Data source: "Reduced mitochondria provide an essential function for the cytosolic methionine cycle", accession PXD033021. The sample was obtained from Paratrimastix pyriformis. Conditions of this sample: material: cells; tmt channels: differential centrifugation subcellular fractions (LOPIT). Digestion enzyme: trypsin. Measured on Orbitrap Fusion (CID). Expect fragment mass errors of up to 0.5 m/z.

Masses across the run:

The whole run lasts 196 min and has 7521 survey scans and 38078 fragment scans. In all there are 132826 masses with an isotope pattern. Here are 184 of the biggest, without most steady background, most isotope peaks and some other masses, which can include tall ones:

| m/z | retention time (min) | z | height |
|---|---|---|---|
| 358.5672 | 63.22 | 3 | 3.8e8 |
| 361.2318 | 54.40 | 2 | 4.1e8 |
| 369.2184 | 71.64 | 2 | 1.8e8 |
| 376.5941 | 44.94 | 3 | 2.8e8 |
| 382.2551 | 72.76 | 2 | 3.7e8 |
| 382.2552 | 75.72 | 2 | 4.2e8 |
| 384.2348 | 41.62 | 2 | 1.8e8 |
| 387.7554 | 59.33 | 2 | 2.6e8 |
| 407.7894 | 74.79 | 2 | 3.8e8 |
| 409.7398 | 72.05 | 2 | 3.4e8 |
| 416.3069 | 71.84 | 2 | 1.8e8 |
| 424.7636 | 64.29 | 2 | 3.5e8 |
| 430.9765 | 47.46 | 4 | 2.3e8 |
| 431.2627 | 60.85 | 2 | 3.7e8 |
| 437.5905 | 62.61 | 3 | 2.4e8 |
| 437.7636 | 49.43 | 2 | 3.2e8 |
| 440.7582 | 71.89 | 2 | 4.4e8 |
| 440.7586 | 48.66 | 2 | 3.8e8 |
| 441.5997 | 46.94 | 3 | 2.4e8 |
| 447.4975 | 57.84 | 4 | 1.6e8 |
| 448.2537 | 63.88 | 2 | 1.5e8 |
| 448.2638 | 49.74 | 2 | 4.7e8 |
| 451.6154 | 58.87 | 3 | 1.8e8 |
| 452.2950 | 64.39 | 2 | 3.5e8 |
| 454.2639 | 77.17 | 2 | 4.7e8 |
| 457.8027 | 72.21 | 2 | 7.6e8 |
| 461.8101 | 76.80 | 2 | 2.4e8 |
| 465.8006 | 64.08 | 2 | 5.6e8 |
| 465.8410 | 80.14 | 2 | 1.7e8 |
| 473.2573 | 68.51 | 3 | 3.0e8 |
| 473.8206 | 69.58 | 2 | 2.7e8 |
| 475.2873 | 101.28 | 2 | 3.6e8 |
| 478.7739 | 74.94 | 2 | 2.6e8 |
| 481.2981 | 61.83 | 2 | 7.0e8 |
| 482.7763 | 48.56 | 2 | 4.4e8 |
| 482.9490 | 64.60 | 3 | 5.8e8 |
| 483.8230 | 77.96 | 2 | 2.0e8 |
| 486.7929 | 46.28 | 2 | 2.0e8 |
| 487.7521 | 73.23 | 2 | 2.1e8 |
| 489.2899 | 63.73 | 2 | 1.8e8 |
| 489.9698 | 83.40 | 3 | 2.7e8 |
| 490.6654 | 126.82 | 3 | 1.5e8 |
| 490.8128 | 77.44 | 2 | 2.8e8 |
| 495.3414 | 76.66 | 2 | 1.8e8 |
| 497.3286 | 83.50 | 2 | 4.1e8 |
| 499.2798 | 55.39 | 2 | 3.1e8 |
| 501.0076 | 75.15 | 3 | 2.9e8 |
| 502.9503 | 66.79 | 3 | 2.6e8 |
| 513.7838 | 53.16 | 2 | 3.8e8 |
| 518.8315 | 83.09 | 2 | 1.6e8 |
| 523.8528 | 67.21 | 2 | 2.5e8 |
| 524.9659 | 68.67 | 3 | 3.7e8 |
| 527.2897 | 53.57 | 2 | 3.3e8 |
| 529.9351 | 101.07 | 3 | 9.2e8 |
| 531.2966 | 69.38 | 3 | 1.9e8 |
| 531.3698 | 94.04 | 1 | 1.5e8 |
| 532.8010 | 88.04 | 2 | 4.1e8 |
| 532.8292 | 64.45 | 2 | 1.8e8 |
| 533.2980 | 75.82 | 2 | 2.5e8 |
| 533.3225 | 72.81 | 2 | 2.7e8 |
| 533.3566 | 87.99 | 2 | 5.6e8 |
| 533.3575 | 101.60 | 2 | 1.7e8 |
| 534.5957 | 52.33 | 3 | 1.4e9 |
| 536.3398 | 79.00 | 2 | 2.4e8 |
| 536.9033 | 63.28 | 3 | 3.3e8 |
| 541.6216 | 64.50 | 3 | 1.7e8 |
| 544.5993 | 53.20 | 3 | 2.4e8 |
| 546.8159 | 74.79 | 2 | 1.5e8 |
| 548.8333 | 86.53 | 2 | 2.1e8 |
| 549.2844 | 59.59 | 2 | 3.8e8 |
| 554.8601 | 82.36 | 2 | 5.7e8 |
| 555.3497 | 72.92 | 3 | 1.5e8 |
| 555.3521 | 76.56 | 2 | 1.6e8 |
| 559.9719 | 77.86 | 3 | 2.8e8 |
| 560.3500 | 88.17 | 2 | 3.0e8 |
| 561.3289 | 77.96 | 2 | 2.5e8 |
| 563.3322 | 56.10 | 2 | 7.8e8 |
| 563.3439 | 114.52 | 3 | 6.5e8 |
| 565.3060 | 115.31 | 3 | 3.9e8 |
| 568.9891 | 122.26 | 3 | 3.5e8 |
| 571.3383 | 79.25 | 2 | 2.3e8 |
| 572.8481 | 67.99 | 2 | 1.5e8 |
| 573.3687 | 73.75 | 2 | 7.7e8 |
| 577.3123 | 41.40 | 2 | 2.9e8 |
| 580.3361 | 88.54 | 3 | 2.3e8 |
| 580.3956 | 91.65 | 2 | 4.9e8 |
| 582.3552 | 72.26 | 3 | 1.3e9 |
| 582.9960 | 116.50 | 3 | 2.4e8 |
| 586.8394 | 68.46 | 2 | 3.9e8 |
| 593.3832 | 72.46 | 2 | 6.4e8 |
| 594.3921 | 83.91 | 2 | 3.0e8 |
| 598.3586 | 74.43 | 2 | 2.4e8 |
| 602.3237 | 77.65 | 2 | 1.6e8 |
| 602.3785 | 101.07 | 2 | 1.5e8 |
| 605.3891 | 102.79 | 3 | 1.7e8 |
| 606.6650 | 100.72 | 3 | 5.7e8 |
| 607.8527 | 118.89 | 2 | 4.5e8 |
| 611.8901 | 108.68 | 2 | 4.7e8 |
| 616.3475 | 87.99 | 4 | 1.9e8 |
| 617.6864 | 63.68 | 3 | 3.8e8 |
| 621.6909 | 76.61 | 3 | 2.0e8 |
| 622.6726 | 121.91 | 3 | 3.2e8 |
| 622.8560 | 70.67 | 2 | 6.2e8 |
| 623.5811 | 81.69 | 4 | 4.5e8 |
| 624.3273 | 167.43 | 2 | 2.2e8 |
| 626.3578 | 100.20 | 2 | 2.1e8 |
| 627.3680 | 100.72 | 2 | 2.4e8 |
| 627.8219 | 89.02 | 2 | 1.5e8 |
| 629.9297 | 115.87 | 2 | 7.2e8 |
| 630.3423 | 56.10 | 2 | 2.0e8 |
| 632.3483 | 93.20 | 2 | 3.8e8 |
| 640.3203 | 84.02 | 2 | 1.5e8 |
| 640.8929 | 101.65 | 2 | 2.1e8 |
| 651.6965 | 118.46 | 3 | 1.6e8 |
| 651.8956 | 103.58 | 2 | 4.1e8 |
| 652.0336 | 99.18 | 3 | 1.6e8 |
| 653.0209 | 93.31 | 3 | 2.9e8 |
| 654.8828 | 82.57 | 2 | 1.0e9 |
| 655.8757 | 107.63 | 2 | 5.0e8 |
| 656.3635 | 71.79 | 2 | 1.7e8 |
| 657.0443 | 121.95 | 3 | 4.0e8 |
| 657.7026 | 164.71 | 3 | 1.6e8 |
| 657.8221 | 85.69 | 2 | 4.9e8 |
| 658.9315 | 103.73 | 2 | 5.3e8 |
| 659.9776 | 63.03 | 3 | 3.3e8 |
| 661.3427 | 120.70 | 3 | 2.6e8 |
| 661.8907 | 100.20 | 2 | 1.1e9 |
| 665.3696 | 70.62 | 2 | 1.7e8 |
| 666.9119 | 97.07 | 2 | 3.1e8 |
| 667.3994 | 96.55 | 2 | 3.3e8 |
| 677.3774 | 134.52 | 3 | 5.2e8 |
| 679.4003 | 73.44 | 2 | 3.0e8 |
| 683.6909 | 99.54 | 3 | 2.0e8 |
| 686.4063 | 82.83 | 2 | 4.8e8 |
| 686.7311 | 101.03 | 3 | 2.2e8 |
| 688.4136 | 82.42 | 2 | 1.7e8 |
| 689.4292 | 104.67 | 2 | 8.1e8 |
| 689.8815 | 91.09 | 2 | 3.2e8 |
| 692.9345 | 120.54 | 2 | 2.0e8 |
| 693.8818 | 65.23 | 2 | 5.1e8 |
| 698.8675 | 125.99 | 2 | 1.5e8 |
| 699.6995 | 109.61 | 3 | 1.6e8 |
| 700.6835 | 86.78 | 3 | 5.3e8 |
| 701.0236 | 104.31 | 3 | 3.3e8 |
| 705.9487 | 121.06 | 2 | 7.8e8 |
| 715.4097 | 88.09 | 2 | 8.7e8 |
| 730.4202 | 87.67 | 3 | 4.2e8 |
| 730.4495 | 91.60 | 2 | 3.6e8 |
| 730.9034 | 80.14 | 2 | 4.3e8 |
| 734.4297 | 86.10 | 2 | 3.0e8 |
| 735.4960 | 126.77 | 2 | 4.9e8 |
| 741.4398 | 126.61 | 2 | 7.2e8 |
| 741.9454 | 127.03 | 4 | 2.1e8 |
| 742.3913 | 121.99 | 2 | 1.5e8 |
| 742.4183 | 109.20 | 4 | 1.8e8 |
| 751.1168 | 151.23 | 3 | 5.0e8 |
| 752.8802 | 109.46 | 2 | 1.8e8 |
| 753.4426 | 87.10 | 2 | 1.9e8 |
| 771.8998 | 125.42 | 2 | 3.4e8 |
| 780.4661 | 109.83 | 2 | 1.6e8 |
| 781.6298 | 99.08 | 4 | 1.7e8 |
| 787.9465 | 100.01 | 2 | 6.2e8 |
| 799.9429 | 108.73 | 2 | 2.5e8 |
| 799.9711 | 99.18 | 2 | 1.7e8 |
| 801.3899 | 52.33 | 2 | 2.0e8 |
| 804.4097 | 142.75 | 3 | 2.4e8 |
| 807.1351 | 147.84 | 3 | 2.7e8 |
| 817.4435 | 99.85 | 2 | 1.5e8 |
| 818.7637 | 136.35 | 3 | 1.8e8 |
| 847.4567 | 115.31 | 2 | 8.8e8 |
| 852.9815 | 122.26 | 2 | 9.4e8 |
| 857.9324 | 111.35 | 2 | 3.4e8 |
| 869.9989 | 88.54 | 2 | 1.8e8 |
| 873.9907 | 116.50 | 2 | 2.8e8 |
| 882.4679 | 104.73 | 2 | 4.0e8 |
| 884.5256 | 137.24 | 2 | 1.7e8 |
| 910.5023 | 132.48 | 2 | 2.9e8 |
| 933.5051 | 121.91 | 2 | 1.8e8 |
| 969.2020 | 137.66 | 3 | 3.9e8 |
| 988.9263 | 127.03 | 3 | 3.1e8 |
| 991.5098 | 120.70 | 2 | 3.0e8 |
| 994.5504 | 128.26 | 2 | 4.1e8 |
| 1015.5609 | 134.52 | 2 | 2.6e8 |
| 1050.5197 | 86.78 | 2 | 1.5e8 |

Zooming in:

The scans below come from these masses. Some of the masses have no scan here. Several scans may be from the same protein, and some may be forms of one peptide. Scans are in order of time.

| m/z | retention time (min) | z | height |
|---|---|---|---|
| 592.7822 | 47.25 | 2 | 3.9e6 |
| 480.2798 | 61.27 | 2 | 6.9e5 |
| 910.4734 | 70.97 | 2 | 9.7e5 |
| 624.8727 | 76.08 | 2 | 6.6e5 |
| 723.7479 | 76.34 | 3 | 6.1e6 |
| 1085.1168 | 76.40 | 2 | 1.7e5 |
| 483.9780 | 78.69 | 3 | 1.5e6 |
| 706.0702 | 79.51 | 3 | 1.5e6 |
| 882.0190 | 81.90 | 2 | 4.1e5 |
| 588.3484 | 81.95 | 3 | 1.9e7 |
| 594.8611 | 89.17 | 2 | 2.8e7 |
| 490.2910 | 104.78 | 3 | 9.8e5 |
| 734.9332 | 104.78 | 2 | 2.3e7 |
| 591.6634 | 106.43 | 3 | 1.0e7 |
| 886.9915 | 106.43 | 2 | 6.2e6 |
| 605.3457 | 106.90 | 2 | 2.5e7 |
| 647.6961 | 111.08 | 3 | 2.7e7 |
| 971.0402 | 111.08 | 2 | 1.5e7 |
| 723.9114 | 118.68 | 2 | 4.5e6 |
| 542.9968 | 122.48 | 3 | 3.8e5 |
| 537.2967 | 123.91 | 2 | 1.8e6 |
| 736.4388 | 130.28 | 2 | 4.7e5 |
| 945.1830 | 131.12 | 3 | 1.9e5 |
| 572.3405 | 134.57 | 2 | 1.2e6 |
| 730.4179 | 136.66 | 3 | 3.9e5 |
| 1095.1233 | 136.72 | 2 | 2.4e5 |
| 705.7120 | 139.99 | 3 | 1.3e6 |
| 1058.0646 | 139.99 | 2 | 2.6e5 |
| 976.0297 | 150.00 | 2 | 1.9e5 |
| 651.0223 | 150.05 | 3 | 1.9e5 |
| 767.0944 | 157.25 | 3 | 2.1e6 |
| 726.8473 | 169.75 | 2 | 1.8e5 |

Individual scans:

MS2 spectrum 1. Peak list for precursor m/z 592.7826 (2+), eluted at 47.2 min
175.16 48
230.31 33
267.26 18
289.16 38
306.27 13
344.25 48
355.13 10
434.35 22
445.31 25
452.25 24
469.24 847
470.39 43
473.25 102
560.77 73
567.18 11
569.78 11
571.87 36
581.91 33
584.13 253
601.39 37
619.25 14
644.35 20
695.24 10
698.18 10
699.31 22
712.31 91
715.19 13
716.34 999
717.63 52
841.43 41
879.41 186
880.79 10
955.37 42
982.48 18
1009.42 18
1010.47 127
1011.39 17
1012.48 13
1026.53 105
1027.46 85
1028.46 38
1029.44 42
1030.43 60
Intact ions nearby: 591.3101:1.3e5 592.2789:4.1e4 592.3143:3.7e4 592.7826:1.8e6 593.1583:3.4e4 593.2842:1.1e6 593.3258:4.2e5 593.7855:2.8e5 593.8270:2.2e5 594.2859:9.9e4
Annotation: 175.16 -> y1 +R; 469.24 -> y3 +YM; 712.31 -> y5 +QD; 841.43 -> y6 +E; 344.25 -> b1 +[TMT6plex]-N; 473.25 -> b2 +E; 601.39 -> b3 +Q; 716.34 -> b4 +D; 879.41 -> b5 +Y; 1010.47 -> b6 +M; 289.16 -> y2-17; 452.25 -> y3-17; 699.31 -> b4-17; 445.31 -> a2; 470.39 -> y3 13C; 1011.39 -> b6 13C
Likeliest peptide: [TMT6plex]-NEQDYMR
Match probability: 0.99
From: Copii-coated vesicle protein (PAPYR_4655, A0ABQ8UJE8)

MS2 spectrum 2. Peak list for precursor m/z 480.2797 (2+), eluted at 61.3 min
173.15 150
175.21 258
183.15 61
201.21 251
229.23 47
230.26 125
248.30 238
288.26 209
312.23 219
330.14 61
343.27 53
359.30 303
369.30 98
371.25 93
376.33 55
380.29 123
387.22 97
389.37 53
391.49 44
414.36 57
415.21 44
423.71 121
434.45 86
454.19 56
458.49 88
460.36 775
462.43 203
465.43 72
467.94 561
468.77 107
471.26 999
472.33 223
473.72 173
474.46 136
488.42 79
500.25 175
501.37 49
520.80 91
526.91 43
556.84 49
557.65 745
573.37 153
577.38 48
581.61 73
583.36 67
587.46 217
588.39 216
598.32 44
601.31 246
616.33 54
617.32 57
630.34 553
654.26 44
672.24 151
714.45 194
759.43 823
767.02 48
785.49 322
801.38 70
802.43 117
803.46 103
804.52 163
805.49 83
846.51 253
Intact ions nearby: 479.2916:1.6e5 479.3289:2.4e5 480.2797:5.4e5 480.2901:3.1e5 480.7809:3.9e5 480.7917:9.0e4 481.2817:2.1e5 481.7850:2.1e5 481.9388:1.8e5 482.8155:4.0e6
Annotation: 175.21 -> y1 +R; 288.26 -> y2 +I; 359.30 -> y3 +A; 460.36 -> y4 +T; 573.37 -> y5 +L; 630.34 -> y6 +G; 759.43 -> y7 +E; 380.29 -> y7^2; 846.51 -> y8 +S; 201.21 -> b2 +LS; 330.14 -> b3 +E; 387.22 -> b4 +G; 500.25 -> b5 +L; 601.31 -> b6 +T; 785.49 -> b8 +AI; 183.15 -> b2-18; 312.23 -> b3-18; 369.30 -> b4-18; 583.36 -> b6-18; 173.15 -> a2; 471.26 -> parent-18^2; 501.37 -> b5 13C
Likeliest peptide: LSEGLTAIR
Match probability: 0.99
From: Copii-coated vesicle protein (PAPYR_4655, A0ABQ8UJE8)

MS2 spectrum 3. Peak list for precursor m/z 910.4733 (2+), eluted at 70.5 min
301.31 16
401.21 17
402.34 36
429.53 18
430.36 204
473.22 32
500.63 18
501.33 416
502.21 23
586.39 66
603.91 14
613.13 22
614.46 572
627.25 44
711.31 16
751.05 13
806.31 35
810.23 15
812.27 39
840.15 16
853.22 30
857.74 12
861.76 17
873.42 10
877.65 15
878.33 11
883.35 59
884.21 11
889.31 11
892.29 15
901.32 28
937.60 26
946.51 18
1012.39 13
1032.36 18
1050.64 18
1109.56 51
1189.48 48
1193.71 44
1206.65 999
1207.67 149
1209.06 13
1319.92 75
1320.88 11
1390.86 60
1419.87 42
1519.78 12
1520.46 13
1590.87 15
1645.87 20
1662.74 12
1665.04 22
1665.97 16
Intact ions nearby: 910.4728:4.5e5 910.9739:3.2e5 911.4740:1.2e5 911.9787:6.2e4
Annotation: 627.25 -> y5; 883.35 -> y8 +AGQ; 1109.56 -> y10 +PE; 1206.65 -> y11 +P; 1319.92 -> y12 +I; 1390.86 -> y13 +A; 301.31 -> b1 +[TMT6plex]-A; 430.36 -> b2 +E; 501.33 -> b3 +A; 614.46 -> b4 +I; 937.60 -> b7 +PPE; 1193.71 -> b10 +AGQ; 1419.87 -> b12 +PE; 1645.87 -> b14 +PE; 1189.48 -> y11-17; 402.34 -> a2; 473.22 -> a3; 586.39 -> a4; 502.21 -> b3 13C; 884.21 -> y8 13C; 1207.67 -> y11 13C; 1320.88 -> y12 13C
Likeliest peptide: [TMT6plex]-AEAIPPEAGQPEPER
Match probability: 0.99
From: COP9 signalosome complex subunit 1 (PAPYR_806, A0ABQ8UWF7)

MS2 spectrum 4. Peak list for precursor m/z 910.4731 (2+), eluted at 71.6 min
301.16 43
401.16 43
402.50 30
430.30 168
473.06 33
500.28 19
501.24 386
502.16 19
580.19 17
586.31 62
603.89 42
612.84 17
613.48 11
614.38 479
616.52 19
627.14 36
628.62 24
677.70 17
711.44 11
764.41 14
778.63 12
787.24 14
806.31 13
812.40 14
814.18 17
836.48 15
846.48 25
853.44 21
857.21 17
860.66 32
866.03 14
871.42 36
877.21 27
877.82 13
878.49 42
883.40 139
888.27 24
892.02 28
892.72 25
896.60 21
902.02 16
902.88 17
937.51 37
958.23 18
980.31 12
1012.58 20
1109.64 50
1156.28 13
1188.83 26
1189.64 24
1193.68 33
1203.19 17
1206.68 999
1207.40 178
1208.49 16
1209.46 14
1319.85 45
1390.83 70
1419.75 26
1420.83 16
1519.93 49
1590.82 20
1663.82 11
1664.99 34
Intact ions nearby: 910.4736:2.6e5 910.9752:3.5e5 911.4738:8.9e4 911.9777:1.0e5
Same precursor as scan 3. Recurring here: scan 3's b10, b12, y5, y8, y10, y11, y12 and y13.
Annotation: 401.16 -> y3 +PER; 627.14 -> y5 +PE; 883.40 -> y8 +AGQ; 1109.64 -> y10 +PE; 1206.68 -> y11 +P; 603.89 -> y11^2; 1319.85 -> y12 +I; 1390.83 -> y13 +A; 1519.93 -> y14 +E; 301.16 -> b1 +[TMT6plex]-A; 430.30 -> b2 +E; 501.24 -> b3 +A; 614.38 -> b4 +I; 937.51 -> b7 +PPE; 1193.68 -> b10 +AGQ; 1419.75 -> b12 +PE; 586.31 -> a4; 502.16 -> b3 13C; 1420.83 -> b12 13C
Likeliest peptide: [TMT6plex]-AEAIPPEAGQPEPER
Match probability: 0.99
From: COP9 signalosome complex subunit 1 (PAPYR_806, A0ABQ8UWF7)

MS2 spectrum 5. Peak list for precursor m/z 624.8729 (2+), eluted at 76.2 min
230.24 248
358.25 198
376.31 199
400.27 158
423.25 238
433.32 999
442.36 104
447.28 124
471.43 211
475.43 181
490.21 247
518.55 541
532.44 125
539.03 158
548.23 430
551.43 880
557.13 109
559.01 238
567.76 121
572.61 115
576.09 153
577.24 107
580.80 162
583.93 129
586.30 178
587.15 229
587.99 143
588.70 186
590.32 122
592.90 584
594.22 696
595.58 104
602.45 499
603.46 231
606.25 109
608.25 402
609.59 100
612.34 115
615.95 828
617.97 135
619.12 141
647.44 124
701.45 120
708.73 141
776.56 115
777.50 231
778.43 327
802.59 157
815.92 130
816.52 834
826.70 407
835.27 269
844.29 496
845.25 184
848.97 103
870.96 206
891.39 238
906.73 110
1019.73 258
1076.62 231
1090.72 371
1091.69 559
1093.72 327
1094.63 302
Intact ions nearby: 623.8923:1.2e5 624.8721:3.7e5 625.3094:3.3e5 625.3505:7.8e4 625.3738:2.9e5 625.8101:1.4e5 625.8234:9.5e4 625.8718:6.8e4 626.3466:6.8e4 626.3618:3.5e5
Annotation: 376.31 -> y1 +K[TMT6plex]; 433.32 -> y2 +G; 548.23 -> y3 +D; 647.44 -> y4 +V; 778.43 -> y5 +M; 891.39 -> y6 +I; 358.25 -> b1 +[TMT6plex]-Q; 471.43 -> b2 +I; 602.45 -> b3 +M; 701.45 -> b4 +V; 816.52 -> b5 +D; 615.95 -> parent-18^2; 603.46 -> b3 13C
Likeliest peptide: [TMT6plex]-QIMVDGK[TMT6plex]
Match probability: 0.99
From: Ras-related protein Rab-32 (PAPYR_10759, A0ABQ8U575)

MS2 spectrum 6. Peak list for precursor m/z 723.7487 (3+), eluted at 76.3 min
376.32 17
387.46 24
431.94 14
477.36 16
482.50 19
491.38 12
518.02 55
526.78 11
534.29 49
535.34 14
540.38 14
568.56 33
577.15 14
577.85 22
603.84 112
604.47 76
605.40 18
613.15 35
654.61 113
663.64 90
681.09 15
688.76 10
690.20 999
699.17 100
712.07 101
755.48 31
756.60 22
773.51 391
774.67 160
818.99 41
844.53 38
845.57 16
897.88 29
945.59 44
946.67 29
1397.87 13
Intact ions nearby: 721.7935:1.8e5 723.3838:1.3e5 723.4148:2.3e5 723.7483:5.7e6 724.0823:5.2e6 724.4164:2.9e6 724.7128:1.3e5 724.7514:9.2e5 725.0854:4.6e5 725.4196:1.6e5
Annotation: 376.32 -> y1 +K[TMT6plex]; 477.36 -> y2 +T; 534.29 -> y3 +G; 773.51 -> y6 +PAA; 387.46 -> y6^2; 844.53 -> y7 +A; 945.59 -> y8 +T; 540.38 -> b4; 613.15 -> b12^2; 663.64 -> b13^2 +T; 699.17 -> b14^2 +A; 755.48 -> y6-18; 518.02 -> b10-18^2; 568.56 -> b11-18^2; 603.84 -> b12-18^2; 654.61 -> b13-18^2; 690.20 -> b14-18^2; 535.34 -> y3 13C; 774.67 -> y6 13C; 845.57 -> y7 13C; 946.67 -> y8 13C
Likeliest peptide: [TMT6plex]-APAAPATATATATAPAAGTK[TMT6plex]
Match probability: 0.90
From: Rna binding protein (PAPYR_7728, A0ABQ8UCA4)

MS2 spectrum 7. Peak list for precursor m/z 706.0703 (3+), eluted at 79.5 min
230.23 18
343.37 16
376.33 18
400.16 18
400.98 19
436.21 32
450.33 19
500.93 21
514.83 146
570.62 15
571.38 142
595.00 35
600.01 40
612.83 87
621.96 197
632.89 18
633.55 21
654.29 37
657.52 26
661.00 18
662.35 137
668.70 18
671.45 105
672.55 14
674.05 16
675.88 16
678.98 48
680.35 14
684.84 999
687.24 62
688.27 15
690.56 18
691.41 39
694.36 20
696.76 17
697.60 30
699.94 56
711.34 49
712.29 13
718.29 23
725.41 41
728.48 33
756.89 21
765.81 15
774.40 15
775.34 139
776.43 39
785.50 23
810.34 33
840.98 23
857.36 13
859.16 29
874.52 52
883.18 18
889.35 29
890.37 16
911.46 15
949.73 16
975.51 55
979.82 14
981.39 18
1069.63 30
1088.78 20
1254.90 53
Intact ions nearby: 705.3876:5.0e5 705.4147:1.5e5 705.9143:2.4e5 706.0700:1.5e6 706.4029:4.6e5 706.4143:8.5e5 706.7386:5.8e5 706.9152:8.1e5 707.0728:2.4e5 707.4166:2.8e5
Annotation: 718.29 -> y8; 775.34 -> y9 +G; 874.52 -> y10 +V; 975.51 -> y11 +T; 1088.78 -> y12 +L; 514.83 -> b5^2; 571.38 -> b6^2 +L; 621.96 -> b7^2 +T; 671.45 -> b8^2 +V; 699.94 -> b9^2 +G; 728.48 -> b10^2 +G; 785.50 -> b12^2 +GG; 859.16 -> b13^2 +M[Oxidation]; 612.83 -> b7-18^2; 662.35 -> b8-18^2; 776.43 -> y9 13C
Likeliest peptide: [TMT6plex]-K[TMT6plex]VNVELTVGGGGM[Oxidation]GPAR
Match probability: 0.99
From: Rna binding protein (PAPYR_7728, A0ABQ8UCA4)

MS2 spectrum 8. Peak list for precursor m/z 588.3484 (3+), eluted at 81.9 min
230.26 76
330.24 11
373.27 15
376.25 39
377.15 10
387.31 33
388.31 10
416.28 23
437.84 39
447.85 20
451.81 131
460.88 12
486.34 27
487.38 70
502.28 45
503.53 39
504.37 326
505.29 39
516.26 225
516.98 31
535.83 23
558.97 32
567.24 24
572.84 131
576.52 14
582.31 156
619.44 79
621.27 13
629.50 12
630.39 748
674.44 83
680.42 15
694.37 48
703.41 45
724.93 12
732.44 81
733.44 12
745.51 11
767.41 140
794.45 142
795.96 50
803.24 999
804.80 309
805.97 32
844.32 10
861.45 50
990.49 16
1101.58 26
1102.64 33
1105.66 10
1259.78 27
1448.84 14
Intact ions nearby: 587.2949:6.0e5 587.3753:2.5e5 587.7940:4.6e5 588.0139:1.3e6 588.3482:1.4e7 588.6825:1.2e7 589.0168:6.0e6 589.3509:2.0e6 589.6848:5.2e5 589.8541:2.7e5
Annotation: 376.25 -> y1 +K[TMT6plex]; 504.37 -> y2 +Q; 619.44 -> y3 +D; 732.44 -> y4 +L; 861.45 -> y5 +E; 990.49 -> y6 +E; 674.44 -> y7^2 +K[TMT6plex]; 416.28 -> b1 +[TMT6plex]-W; 387.31 -> b2^2 +K[TMT6plex]; 451.81 -> b3^2 +E; 516.26 -> b4^2 +E; 572.84 -> b5^2 +L; 1259.78 -> b6 +D; 630.39 -> b6^2; 694.37 -> b7^2 +Q; 486.34 -> y2-18; 582.31 -> parent-18^3; 377.15 -> y1 13C; 505.29 -> y2 13C; 733.44 -> y4 13C
Likeliest peptide: [TMT6plex]-WK[TMT6plex]EELDQK[TMT6plex]
Match probability: 0.99
From: Ras-related protein Rab-32 (PAPYR_10759, A0ABQ8U575)

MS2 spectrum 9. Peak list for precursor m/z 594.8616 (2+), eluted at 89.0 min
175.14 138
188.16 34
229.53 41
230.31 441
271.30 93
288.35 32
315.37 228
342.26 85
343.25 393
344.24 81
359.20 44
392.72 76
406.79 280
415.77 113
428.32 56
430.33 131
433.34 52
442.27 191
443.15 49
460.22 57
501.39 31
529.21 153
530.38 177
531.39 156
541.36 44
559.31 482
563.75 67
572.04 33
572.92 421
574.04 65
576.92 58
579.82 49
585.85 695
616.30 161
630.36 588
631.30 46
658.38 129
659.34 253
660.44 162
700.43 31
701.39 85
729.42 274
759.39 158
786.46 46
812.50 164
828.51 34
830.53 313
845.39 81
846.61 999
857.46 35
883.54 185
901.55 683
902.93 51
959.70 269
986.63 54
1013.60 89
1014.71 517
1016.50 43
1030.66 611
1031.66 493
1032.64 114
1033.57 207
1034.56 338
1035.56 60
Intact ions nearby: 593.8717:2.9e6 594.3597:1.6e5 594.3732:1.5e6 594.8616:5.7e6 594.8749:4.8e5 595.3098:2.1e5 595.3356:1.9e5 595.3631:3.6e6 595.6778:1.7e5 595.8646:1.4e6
Against scan 2, this peptide measures about 229.16 Da heavier. The peaks in common include scan 2's y1, y2, y3, y4, y6, y7 and y8. Moved by the same mass: that scan's b2 to 430.33, b3 to 559.31, b4 to 616.30, b5 to 729.42, b6 to 830.53.
Annotation: 175.14 -> y1 +R; 288.35 -> y2 +I; 359.20 -> y3 +A; 460.22 -> y4 +T; 630.36 -> y6 +GL; 759.39 -> y7 +E; 846.61 -> y8 +S; 343.25 -> b1 +[TMT6plex]-L; 430.33 -> b2 +S; 559.31 -> b3 +E; 616.30 -> b4 +G; 729.42 -> b5 +L; 830.53 -> b6 +T; 901.55 -> b7 +A; 1014.71 -> b8 +I; 342.26 -> y3-17; 442.27 -> y4-18; 828.51 -> y8-18; 541.36 -> b3-18; 812.50 -> b6-18; 883.54 -> b7-18; 315.37 -> a1; 701.39 -> a5; 986.63 -> a8; 585.85 -> parent-18^2; 443.15 -> y4-18 13C; 631.30 -> y6 13C
Likeliest peptide: [TMT6plex]-LSEGLTAIR
Match probability: 0.99
From: Copii-coated vesicle protein (PAPYR_4655, A0ABQ8UJE8)

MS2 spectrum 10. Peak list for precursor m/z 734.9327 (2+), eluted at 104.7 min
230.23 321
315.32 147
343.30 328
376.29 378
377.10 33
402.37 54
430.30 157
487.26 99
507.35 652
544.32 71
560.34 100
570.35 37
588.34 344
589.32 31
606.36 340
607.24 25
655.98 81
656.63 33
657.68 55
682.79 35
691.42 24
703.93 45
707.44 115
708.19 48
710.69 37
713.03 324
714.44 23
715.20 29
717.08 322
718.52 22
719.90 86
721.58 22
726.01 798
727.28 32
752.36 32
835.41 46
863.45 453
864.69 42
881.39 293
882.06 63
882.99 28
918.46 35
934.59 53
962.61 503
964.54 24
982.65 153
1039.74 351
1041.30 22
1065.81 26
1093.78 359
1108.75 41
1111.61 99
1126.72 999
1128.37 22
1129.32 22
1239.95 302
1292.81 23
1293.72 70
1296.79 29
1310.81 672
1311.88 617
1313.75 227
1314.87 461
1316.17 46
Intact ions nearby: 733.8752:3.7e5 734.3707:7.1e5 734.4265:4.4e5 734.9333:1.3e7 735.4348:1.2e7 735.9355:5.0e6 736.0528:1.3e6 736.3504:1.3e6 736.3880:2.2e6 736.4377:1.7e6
Annotation: 376.29 -> y1 +K[TMT6plex]; 507.35 -> y2 +M; 606.36 -> y3 +V; 881.39 -> y5 +FQ; 982.65 -> y6 +T; 1039.74 -> y7 +G; 1126.72 -> y8 +S; 343.30 -> b1 +[TMT6plex]-L; 430.30 -> b2 +S; 487.26 -> b3 +G; 588.34 -> b4 +T; 863.45 -> b6 +FQ; 962.61 -> b7 +V; 1093.78 -> b8 +M; 964.54 -> y6-18; 1108.75 -> y8-18; 570.35 -> b4-18; 315.32 -> a1; 402.37 -> a2; 560.34 -> a4; 707.44 -> a5; 934.59 -> a7; 726.01 -> parent-18^2; 377.10 -> y1 13C; 607.24 -> y3 13C
Likeliest peptide: [TMT6plex]-LSGTFQVMK[TMT6plex]
Match probability: 0.99
From: Copii-coated vesicle protein (PAPYR_4655, A0ABQ8UJE8)

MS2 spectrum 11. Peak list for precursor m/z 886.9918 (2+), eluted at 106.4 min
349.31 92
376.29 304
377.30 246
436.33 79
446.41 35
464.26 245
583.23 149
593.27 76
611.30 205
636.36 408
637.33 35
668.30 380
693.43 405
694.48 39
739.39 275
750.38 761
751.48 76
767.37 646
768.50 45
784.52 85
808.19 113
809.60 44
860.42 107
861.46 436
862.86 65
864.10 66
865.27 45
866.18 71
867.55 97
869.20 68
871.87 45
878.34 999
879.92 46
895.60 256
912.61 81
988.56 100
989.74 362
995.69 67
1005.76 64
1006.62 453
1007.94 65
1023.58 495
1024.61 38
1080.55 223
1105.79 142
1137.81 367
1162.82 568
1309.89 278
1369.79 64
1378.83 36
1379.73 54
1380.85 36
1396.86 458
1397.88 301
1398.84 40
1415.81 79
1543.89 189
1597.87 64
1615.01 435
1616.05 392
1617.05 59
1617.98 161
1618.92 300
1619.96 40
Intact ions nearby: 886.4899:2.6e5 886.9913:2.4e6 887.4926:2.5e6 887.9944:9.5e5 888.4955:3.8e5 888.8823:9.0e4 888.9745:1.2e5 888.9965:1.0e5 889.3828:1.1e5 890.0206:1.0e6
Annotation: 376.29 -> y1 +K[TMT6plex]; 636.36 -> y3 +PY; 693.43 -> y4 +G; 750.38 -> y5 +G; 1006.62 -> y7 +QQ; 1105.79 -> y8 +V; 1162.82 -> y9 +G; 1309.89 -> y10 +F; 1396.86 -> y11 +S; 464.26 -> b2 +[TMT6plex]-FS; 611.30 -> b3 +F; 668.30 -> b4 +G; 767.37 -> b5 +V; 895.60 -> b6 +Q; 1023.58 -> b7 +Q; 1080.55 -> b8 +G; 1137.81 -> b9 +G; 860.42 -> y6-18; 988.56 -> y7-18; 1378.83 -> y11-18; 446.41 -> b2-18; 593.27 -> b3-18; 349.31 -> a1; 436.33 -> a2; 583.23 -> a3; 739.39 -> a5; 867.55 -> a6; 995.69 -> a7; 1369.79 -> a11; 637.33 -> y3 13C; 694.48 -> y4 13C; 751.48 -> y5 13C; 768.50 -> b5 13C; 1024.61 -> b7 13C; 1397.88 -> y11 13C
Likeliest peptide: [TMT6plex]-FSFGVQQGGPYK[TMT6plex]
Match probability: 0.99
From: Copii-coated vesicle protein (PAPYR_4655, A0ABQ8UJE8)

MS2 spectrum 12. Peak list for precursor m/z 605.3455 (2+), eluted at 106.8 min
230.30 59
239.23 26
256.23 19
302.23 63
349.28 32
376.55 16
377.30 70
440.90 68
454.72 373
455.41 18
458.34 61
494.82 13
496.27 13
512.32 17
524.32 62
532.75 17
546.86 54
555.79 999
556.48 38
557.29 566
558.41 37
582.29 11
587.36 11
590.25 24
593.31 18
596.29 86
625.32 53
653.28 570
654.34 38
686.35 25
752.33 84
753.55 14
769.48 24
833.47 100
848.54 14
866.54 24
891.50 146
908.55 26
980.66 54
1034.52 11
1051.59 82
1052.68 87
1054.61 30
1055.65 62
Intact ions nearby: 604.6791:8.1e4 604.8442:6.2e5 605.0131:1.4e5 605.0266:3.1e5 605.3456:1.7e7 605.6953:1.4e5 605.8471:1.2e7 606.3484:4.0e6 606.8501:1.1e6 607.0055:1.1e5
Annotation: 302.23 -> y3 +PSV; 458.34 -> y4 +R; 557.29 -> y5 +V; 686.35 -> y6 +E; 833.47 -> y7 +F; 377.30 -> b1 +[TMT6plex]-F; 524.32 -> b2 +F; 653.28 -> b3 +E; 752.33 -> b4 +V; 908.55 -> b5 +R; 454.72 -> b5^2; 891.50 -> b5-17; 349.28 -> a1; 625.32 -> a3; 596.29 -> parent-18^2; 558.41 -> y5 13C; 654.34 -> b3 13C
Likeliest peptide: [TMT6plex]-FFEVRPSV
Match probability: 0.99
From: Copii-coated vesicle protein (PAPYR_4655, A0ABQ8UJE8)

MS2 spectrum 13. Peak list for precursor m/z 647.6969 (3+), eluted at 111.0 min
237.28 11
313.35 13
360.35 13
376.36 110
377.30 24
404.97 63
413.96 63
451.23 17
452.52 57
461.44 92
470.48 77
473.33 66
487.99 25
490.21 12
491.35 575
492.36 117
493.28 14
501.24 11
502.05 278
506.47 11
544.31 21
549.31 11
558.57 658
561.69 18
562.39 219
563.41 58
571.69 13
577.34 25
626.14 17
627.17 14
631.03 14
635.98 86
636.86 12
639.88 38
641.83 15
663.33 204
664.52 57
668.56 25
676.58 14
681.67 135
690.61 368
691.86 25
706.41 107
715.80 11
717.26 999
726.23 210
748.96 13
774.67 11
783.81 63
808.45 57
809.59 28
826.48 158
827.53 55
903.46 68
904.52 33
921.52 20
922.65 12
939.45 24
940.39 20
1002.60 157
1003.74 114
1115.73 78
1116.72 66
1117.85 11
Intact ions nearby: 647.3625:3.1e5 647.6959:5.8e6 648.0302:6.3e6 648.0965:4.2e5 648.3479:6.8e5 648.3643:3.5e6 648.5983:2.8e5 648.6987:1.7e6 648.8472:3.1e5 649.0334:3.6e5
Annotation: 376.36 -> y1 +K[TMT6plex]; 491.35 -> y2 +D; 562.39 -> y3 +A; 663.33 -> y4 +T; 826.48 -> y5 +Y; 413.96 -> y5^2; 939.45 -> y6 +I; 470.48 -> y6^2; 903.46 -> b7; 452.52 -> b7^2; 1002.60 -> b8 +V; 502.05 -> b8^2; 1115.73 -> b9 +I; 558.57 -> b9^2; 639.88 -> b10^2 +Y; 690.61 -> b11^2 +T; 726.23 -> b12^2 +A; 473.33 -> y2-18; 544.31 -> y3-18; 808.45 -> y5-18; 921.52 -> y6-18; 681.67 -> b11-18^2; 717.26 -> b12-18^2; 377.30 -> y1 13C; 492.36 -> y2 13C; 563.41 -> y3 13C; 664.52 -> y4 13C; 809.59 -> y5-18 13C; 827.53 -> y5 13C; 904.52 -> b7 13C; 922.65 -> y6-18 13C; 1003.74 -> b8 13C; 1116.72 -> b9 13C
Likeliest peptide: [TMT6plex]-IYAPDGGVIYTADK[TMT6plex]
Match probability: 0.99
From: Copii-coated vesicle protein (PAPYR_4655, A0ABQ8UJE8)

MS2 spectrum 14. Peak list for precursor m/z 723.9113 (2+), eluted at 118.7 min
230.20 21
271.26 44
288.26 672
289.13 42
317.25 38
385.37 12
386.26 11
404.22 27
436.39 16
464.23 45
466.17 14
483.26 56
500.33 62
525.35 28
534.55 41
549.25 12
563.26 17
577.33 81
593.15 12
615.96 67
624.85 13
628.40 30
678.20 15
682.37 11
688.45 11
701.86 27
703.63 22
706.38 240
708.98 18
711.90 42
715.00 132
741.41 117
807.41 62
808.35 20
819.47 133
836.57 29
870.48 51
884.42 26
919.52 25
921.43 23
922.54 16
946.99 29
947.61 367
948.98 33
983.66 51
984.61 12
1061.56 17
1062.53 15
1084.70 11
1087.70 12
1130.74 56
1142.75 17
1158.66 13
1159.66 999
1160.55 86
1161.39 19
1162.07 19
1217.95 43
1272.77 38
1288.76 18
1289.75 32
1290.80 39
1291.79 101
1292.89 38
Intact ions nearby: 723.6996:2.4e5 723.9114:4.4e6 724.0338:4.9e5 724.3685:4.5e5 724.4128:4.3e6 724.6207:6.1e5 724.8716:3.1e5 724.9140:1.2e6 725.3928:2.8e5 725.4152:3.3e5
Annotation: 288.26 -> y2 +LR; 500.33 -> y4 +PD; 628.40 -> y5 +Q; 741.41 -> y6 +L; 870.48 -> y7 +E; 983.66 -> y8 +L; 1130.74 -> y9 +F; 317.25 -> b1 +[TMT6plex]-S; 464.23 -> b2 +F; 577.33 -> b3 +L; 706.38 -> b4 +E; 819.47 -> b5 +L; 947.61 -> b6 +Q; 1159.66 -> b8 +PD; 1272.77 -> b9 +L; 271.26 -> y2-17; 919.52 -> a6; 715.00 -> parent-18^2; 984.61 -> y8 13C; 1160.55 -> b8 13C
Likeliest peptide: [TMT6plex]-SFLELQPDLR
Match probability: 0.99
From: COP9 signalosome complex subunit 1 (PAPYR_806, A0ABQ8UWF7)

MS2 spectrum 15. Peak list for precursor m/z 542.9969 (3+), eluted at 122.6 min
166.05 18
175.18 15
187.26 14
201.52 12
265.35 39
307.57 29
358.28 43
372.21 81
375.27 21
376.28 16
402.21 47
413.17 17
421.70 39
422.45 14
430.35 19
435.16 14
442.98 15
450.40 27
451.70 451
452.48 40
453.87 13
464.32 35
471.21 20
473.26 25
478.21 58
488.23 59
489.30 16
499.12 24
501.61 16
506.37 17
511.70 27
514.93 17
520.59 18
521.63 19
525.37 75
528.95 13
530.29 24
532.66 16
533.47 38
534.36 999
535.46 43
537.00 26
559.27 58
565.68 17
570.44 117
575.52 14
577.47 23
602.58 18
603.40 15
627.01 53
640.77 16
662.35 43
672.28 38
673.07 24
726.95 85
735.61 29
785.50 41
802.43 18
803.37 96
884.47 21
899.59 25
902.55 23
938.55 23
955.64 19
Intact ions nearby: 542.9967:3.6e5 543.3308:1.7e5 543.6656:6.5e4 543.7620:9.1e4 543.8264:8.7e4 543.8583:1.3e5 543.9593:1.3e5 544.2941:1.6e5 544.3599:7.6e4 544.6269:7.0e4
Annotation: 375.27 -> y3 +AER; 488.23 -> y4 +L; 559.27 -> y5 +A; 672.28 -> y6 +L; 785.50 -> y7 +L; 884.47 -> y8 +V; 372.21 -> b4^2; 421.70 -> b5^2 +V; 478.21 -> b6^2 +L; 534.36 -> b7^2 +L; 570.44 -> b8^2 +A; 627.01 -> b9^2 +L; 662.35 -> b10^2 +A; 726.95 -> b11^2 +E; 471.21 -> y4-17; 489.30 -> y4 13C
Likeliest peptide: [TMT6plex]-RVEEVLLALAER
Match probability: 0.99
From: Uncharacterized protein (PAPYR_5086, A0ABQ8UNF9)

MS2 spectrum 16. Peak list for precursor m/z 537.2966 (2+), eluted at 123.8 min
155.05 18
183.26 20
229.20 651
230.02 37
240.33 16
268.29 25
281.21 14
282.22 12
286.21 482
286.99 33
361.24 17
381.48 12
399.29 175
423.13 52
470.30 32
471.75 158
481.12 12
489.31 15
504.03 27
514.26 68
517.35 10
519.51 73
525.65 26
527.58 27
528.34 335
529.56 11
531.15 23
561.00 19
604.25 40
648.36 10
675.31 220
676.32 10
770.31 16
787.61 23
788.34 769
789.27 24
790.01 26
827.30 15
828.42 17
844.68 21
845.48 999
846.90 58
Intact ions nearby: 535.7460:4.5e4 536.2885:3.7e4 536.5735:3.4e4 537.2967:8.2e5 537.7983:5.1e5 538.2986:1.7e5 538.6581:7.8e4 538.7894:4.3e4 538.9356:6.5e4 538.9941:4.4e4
Annotation: 229.20 -> y2 +PL; 286.21 -> y3 +G; 399.29 -> y4 +L; 470.30 -> y5 +A; 604.25 -> b4; 675.31 -> b5 +A; 788.34 -> b6 +L; 845.48 -> b7 +G; 268.29 -> y3-18; 528.34 -> parent-18^2; 676.32 -> b5 13C; 789.27 -> b6 13C
Likeliest peptide: [TMT6plex]-MAGDALGPL
Match probability: 0.99
From: COP9 signalosome complex subunit 1 (PAPYR_806, A0ABQ8UWF7)

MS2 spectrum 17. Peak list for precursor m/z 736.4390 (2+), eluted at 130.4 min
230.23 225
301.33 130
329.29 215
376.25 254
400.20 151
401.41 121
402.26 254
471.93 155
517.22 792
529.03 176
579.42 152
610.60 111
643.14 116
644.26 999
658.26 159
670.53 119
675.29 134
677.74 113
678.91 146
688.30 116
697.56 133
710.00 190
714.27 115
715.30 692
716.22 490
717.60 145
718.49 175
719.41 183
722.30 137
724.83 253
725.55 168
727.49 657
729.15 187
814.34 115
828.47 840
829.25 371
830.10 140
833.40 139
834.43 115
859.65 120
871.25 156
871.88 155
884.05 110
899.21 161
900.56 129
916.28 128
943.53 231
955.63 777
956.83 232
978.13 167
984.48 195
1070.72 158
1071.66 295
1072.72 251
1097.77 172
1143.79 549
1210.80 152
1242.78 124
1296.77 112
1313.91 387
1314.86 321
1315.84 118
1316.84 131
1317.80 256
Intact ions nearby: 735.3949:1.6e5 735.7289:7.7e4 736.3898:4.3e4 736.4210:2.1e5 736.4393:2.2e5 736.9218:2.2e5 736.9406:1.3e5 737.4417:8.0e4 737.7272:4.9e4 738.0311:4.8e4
Annotation: 658.26 -> y6; 828.47 -> y8 +VA; 943.53 -> y9 +D; 1143.79 -> y11 +AE; 329.29 -> b1 +[TMT6plex]-V; 400.20 -> b2 +A; 644.26 -> b4 +ED; 814.34 -> b6 +VA; 871.25 -> b7 +G; 984.48 -> b8 +L; 1097.77 -> b9 +L; 1210.80 -> b10 +I; 301.33 -> a1; 715.30 -> a5; 727.49 -> parent-18^2
Likeliest peptide: [TMT6plex]-VAEDVAGLLISR
Match probability: 0.99
From: Uncharacterized protein (PAPYR_5086, A0ABQ8UNF9)

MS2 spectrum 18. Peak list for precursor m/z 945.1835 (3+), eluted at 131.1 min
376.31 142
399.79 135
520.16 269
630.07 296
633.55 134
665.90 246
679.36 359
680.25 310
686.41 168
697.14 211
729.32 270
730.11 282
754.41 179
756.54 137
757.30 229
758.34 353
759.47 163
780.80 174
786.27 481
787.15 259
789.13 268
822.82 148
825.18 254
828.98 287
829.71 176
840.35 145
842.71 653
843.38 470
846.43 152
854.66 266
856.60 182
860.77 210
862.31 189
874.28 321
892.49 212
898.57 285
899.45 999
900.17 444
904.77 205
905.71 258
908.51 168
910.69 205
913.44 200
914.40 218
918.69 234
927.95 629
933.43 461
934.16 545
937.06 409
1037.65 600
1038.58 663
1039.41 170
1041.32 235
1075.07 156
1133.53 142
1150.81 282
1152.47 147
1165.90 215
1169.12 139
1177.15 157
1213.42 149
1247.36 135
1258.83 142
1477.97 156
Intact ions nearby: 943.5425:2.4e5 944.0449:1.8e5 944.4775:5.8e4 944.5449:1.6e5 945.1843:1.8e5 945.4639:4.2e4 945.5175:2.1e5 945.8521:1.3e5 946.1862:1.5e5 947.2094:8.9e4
Annotation: 376.31 -> y1 +K[TMT6plex]; 754.41 -> y5; 1037.65 -> y8 +SPV; 1150.81 -> y9 +I; 1075.07 -> y18^2; 686.41 -> b4; 630.07 -> b8^2; 679.36 -> b9^2 +V; 757.30 -> b11^2 +VG; 786.27 -> b12^2 +G; 842.71 -> b13^2 +L; 899.45 -> b14^2 +I; 730.11 -> y13-18^2
Likeliest peptide: [TMT6plex]-VIDEQHFC[Carbamidomethyl]VVGGLISPVGSAYK[TMT6plex]
Match probability: 0.95
From: Nicotinamide-nucleotide adenylyltransferase (PAPYR_10117, A0ABQ8UBN3)

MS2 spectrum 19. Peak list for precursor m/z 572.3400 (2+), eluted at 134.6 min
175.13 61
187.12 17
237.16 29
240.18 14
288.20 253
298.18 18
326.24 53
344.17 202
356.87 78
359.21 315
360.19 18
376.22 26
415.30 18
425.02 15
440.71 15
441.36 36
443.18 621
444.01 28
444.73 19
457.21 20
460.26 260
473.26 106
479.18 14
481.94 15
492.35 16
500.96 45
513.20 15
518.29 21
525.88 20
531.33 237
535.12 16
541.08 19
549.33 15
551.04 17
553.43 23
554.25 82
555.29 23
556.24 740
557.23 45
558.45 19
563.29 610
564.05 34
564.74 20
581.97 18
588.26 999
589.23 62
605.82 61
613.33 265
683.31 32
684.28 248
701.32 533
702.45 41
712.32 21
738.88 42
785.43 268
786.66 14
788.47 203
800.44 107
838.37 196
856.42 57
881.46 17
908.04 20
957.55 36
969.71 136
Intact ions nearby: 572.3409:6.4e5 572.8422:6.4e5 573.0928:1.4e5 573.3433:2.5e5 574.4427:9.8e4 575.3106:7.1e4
Annotation: 175.13 -> y1 +R; 288.20 -> y2 +L; 359.21 -> y3 +A; 460.26 -> y4 +T; 531.33 -> y5 +A; 588.26 -> y6 +G; 701.32 -> y7 +L; 800.44 -> y8 +V; 457.21 -> y9^2 +L; 500.96 -> y10^2 +S; 344.17 -> b3 +[Acetyl]-TSL; 443.18 -> b4 +V; 556.24 -> b5 +L; 613.33 -> b6 +G; 684.28 -> b7 +A; 785.43 -> b8 +T; 856.42 -> b9 +A; 969.71 -> b10 +L; 683.31 -> y7-18; 326.24 -> b3-18; 838.37 -> b9-18; 563.29 -> parent-18^2; 360.19 -> y3 13C; 444.01 -> b4 13C; 557.23 -> b5 13C; 589.23 -> y6 13C; 702.45 -> y7 13C
Likeliest peptide: [Acetyl]-TSLVLGATALR
Match probability: 0.99
From: Ufm1-specific protease 2 (PAPYR_4349, A0ABQ8USA4)

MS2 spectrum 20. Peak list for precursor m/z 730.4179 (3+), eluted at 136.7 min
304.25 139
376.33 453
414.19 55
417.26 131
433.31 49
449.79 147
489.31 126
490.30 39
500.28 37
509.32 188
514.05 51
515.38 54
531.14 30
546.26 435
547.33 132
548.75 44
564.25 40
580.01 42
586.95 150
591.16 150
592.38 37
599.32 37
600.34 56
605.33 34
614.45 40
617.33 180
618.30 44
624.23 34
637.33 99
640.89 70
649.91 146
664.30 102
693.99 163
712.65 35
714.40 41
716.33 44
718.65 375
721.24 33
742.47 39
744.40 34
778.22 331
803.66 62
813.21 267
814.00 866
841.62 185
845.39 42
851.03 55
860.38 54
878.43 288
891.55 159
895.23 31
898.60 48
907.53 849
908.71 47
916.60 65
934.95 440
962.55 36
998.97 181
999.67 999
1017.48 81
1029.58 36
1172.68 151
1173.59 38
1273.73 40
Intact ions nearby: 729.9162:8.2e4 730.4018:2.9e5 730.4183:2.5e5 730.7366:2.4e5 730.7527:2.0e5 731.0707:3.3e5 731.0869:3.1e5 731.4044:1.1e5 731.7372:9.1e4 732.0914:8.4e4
Annotation: 417.26 -> y3 +ELR; 891.55 -> y7; 962.55 -> y8 +A; 1172.68 -> y10 +PL; 586.95 -> y10^2; 1273.73 -> y11 +T; 637.33 -> y11^2; 515.38 -> b3 +[TMT6plex]-ATL; 744.40 -> b6 +SAA; 845.39 -> b7 +T; 916.60 -> b8 +A; 1017.48 -> b9 +T; 509.32 -> b9^2; 614.45 -> b11^2 +PL; 649.91 -> b12^2 +A; 898.60 -> b8-18; 640.89 -> b12-18^2; 998.97 -> b18-18^2; 1173.59 -> y10 13C
Likeliest peptide: [TMT6plex]-ATLSAATATPLAPLTYELR
Match probability: 0.98
From: Protein-S-isoprenylcysteine O-methyltransferase (PAPYR_4683, A0ABQ8UPW8)

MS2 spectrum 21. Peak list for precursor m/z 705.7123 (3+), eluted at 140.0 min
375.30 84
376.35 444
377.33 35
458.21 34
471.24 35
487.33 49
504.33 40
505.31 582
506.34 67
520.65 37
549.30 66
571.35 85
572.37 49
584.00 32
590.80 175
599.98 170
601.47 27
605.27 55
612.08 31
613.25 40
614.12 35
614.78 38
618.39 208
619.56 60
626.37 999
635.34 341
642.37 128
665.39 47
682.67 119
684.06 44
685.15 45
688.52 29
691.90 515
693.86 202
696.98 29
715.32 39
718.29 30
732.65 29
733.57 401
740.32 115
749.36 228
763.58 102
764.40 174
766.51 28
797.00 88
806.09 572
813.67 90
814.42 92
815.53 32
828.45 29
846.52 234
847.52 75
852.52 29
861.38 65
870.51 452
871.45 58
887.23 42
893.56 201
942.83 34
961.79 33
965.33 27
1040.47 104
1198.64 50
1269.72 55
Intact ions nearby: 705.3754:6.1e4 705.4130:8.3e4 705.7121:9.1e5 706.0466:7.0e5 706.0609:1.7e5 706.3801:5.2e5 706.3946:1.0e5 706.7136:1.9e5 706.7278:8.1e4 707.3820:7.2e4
Annotation: 376.35 -> y1 +K[TMT6plex]; 505.31 -> y2 +E; 618.39 -> y3 +L; 733.57 -> y4 +D; 846.52 -> y5 +L; 612.08 -> y9^2; 665.39 -> b4; 764.40 -> b5 +V; 893.56 -> b6 +E; 1040.47 -> b7 +F; 549.30 -> b8^2 +G; 1198.64 -> b9 +T; 599.98 -> b9^2; 1269.72 -> b10 +A; 635.34 -> b10^2; 691.90 -> b11^2 +L; 749.36 -> b12^2 +D; 806.09 -> b13^2 +L; 870.51 -> b14^2 +E; 487.33 -> y2-18; 601.47 -> y3-17; 715.32 -> y4-18; 828.45 -> y5-18; 590.80 -> b9-18^2; 626.37 -> b10-18^2; 740.32 -> b12-18^2; 797.00 -> b13-18^2; 861.38 -> b14-18^2; 377.33 -> y1 13C; 506.34 -> y2 13C; 619.56 -> y3 13C; 847.52 -> y5 13C
Likeliest peptide: [TMT6plex]-GC[Carbamidomethyl]AFVEFGTALDLEK[TMT6plex]
Match probability: 0.99
From: Rna binding protein (PAPYR_7728, A0ABQ8UCA4)

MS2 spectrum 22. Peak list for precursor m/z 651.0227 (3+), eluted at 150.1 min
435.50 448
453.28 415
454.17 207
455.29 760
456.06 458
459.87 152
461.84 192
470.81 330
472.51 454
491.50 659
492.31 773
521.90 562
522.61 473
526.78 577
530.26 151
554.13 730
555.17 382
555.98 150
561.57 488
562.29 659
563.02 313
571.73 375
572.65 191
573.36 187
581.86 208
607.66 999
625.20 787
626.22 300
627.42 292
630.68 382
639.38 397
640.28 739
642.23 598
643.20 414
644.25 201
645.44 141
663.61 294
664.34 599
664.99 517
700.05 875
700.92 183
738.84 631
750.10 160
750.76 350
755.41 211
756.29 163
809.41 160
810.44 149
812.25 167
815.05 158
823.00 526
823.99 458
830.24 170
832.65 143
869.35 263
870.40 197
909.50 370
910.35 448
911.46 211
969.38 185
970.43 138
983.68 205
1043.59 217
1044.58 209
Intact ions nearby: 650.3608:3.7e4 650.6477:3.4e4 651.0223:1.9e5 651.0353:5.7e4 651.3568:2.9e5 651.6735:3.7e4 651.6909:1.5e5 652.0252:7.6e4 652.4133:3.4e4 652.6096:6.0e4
Annotation: 453.28 -> y3 +YDR; 554.13 -> y4 +T; 625.20 -> y5 +A; 809.41 -> y7 +AL; 969.38 -> y8 +C[Carbamidomethyl]; 642.23 -> b4; 755.41 -> b5 +I; 812.25 -> b6 +G; 869.35 -> b7 +G; 571.73 -> b9^2 +LC[Carbamidomethyl]; 607.66 -> b10^2 +A; 664.34 -> b11^2 +L; 750.10 -> b13^2 +AT; 626.22 -> y5 13C; 970.43 -> y8 13C
Likeliest peptide: [TMT6plex]-DIALIGGLC[Carbamidomethyl]ALATYDR
Match probability: 0.99
From: COP9 signalosome complex subunit 1 (PAPYR_806, A0ABQ8UWF7)

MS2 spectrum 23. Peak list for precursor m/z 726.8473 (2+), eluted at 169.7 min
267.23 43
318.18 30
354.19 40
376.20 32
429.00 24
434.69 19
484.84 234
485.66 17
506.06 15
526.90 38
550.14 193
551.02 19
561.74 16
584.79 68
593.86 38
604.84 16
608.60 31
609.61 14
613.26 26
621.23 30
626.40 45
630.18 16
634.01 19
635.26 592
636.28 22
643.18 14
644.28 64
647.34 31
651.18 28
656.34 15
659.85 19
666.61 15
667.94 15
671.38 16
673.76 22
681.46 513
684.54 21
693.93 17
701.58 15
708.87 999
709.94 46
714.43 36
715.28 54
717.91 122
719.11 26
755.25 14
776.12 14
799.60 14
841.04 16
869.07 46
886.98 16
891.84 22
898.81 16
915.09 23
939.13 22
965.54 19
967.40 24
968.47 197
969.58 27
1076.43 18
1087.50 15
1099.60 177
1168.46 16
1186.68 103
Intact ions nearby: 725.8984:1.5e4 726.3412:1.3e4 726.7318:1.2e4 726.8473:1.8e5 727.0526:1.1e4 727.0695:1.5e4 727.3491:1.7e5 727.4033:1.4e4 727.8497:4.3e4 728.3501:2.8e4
Annotation: 267.23 -> y2 +TF; 354.19 -> y3 +S; 684.54 -> b3 +[TMT6plex]-FC[Carbamidomethyl]F; 968.47 -> b6 +ANV; 1099.60 -> b7 +M; 1186.68 -> b8 +S; 717.91 -> parent-18^2; 969.58 -> b6 13C
Likeliest peptide: [TMT6plex]-FC[Carbamidomethyl]FANVMSTF
Match probability: 0.99
From: Copii-coated vesicle protein (PAPYR_4655, A0ABQ8UJE8)

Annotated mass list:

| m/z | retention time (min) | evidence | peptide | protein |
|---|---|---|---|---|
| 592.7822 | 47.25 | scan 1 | [TMT6plex]-NEQDYMR | Copii-coated vesicle protein (A0ABQ8UJE8) |
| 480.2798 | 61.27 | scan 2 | LSEGLTAIR | Copii-coated vesicle protein (A0ABQ8UJE8) |
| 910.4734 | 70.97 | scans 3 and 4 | [TMT6plex]-AEAIPPEAGQPEPER | COP9 signalosome complex subunit 1 (A0ABQ8UWF7) |
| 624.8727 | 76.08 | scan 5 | [TMT6plex]-QIMVDGK[TMT6plex] | Ras-related protein Rab-32 (A0ABQ8U575) |
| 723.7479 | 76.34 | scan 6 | [TMT6plex]-APAAPATATATATAPAAGTK[TMT6plex] | Rna binding protein (A0ABQ8UCA4) |
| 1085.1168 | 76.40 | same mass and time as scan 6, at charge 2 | [TMT6plex]-APAAPATATATATAPAAGTK[TMT6plex] | Rna binding protein (A0ABQ8UCA4) |
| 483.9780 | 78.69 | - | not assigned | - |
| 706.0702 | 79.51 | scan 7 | [TMT6plex]-K[TMT6plex]VNVELTVGGGGM[Oxidation]GPAR | Rna binding protein (A0ABQ8UCA4) |
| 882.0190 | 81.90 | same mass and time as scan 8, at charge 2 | [TMT6plex]-WK[TMT6plex]EELDQK[TMT6plex] | Ras-related protein Rab-32 (A0ABQ8U575) |
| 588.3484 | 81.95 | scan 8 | [TMT6plex]-WK[TMT6plex]EELDQK[TMT6plex] | Ras-related protein Rab-32 (A0ABQ8U575) |
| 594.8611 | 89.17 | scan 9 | [TMT6plex]-LSEGLTAIR | Copii-coated vesicle protein (A0ABQ8UJE8) |
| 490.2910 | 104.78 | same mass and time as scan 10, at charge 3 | [TMT6plex]-LSGTFQVMK[TMT6plex] | Copii-coated vesicle protein (A0ABQ8UJE8) |
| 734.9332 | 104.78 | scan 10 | [TMT6plex]-LSGTFQVMK[TMT6plex] | Copii-coated vesicle protein (A0ABQ8UJE8) |
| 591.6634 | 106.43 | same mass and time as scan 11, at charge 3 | [TMT6plex]-FSFGVQQGGPYK[TMT6plex] | Copii-coated vesicle protein (A0ABQ8UJE8) |
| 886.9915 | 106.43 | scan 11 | [TMT6plex]-FSFGVQQGGPYK[TMT6plex] | Copii-coated vesicle protein (A0ABQ8UJE8) |
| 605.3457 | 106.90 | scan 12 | [TMT6plex]-FFEVRPSV | Copii-coated vesicle protein (A0ABQ8UJE8) |
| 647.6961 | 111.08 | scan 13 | [TMT6plex]-IYAPDGGVIYTADK[TMT6plex] | Copii-coated vesicle protein (A0ABQ8UJE8) |
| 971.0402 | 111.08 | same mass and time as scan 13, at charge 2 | [TMT6plex]-IYAPDGGVIYTADK[TMT6plex] | Copii-coated vesicle protein (A0ABQ8UJE8) |
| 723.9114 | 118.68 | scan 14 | [TMT6plex]-SFLELQPDLR | COP9 signalosome complex subunit 1 (A0ABQ8UWF7) |
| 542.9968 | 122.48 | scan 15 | [TMT6plex]-RVEEVLLALAER | Uncharacterized protein (A0ABQ8UNF9) |
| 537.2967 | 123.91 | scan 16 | [TMT6plex]-MAGDALGPL | COP9 signalosome complex subunit 1 (A0ABQ8UWF7) |
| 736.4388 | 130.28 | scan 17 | [TMT6plex]-VAEDVAGLLISR | Uncharacterized protein (A0ABQ8UNF9) |
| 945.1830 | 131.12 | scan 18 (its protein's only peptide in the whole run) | [TMT6plex]-VIDEQHFC[Carbamidomethyl]VVGGLISPVGSAYK[TMT6plex] | Nicotinamide-nucleotide adenylyltransferase (A0ABQ8UBN3) (rests on one peptide) |
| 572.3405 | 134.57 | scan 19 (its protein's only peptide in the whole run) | [Acetyl]-TSLVLGATALR | Ufm1-specific protease 2 (A0ABQ8USA4) (rests on one peptide) |
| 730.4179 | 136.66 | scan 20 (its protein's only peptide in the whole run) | [TMT6plex]-ATLSAATATPLAPLTYELR | Protein-S-isoprenylcysteine O-methyltransferase (A0ABQ8UPW8) (rests on one peptide) |
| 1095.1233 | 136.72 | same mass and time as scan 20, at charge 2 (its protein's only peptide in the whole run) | [TMT6plex]-ATLSAATATPLAPLTYELR | Protein-S-isoprenylcysteine O-methyltransferase (A0ABQ8UPW8) (rests on one peptide) |
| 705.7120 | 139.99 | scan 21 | [TMT6plex]-GC[Carbamidomethyl]AFVEFGTALDLEK[TMT6plex] | Rna binding protein (A0ABQ8UCA4) |
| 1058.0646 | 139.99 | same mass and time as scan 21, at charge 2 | [TMT6plex]-GC[Carbamidomethyl]AFVEFGTALDLEK[TMT6plex] | Rna binding protein (A0ABQ8UCA4) |
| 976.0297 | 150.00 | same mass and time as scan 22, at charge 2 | [TMT6plex]-DIALIGGLC[Carbamidomethyl]ALATYDR | COP9 signalosome complex subunit 1 (A0ABQ8UWF7) |
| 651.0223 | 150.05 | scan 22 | [TMT6plex]-DIALIGGLC[Carbamidomethyl]ALATYDR | COP9 signalosome complex subunit 1 (A0ABQ8UWF7) |
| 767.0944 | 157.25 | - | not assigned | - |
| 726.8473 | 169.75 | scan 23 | [TMT6plex]-FC[Carbamidomethyl]FANVMSTF | Copii-coated vesicle protein (A0ABQ8UJE8) |

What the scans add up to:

- Scans 1, 2, 9, 10, 11, 12, 13 and 23: 7 peptides of Copii-coated vesicle protein (PAPYR_4655, A0ABQ8UJE8). These scans cover residues 41-49, 59-72, 78-99, 132-147 and 189-196 of its 196 residues.
- Scans 3, 4, 14, 16 and 22: 4 peptides of COP9 signalosome complex subunit 1 (PAPYR_806, A0ABQ8UWF7). These scans cover residues 101-109, 211-225, 272-287 and 302-311 of its 373 residues.
- Scans 5 and 8: 2 peptides of Ras-related protein Rab-32 (PAPYR_10759, A0ABQ8U575). These scans cover residues 54-60 and 107-114 of its 298 residues.
- Scans 6, 7 and 21: 3 peptides of Rna binding protein (PAPYR_7728, A0ABQ8UCA4). These scans cover residues 93-107, 120-136 and 259-278 of its 328 residues.
- Scans 15 and 17: 2 peptides of Uncharacterized protein (PAPYR_5086, A0ABQ8UNF9). These scans cover residues 163-174 and 548-559 of its 823 residues.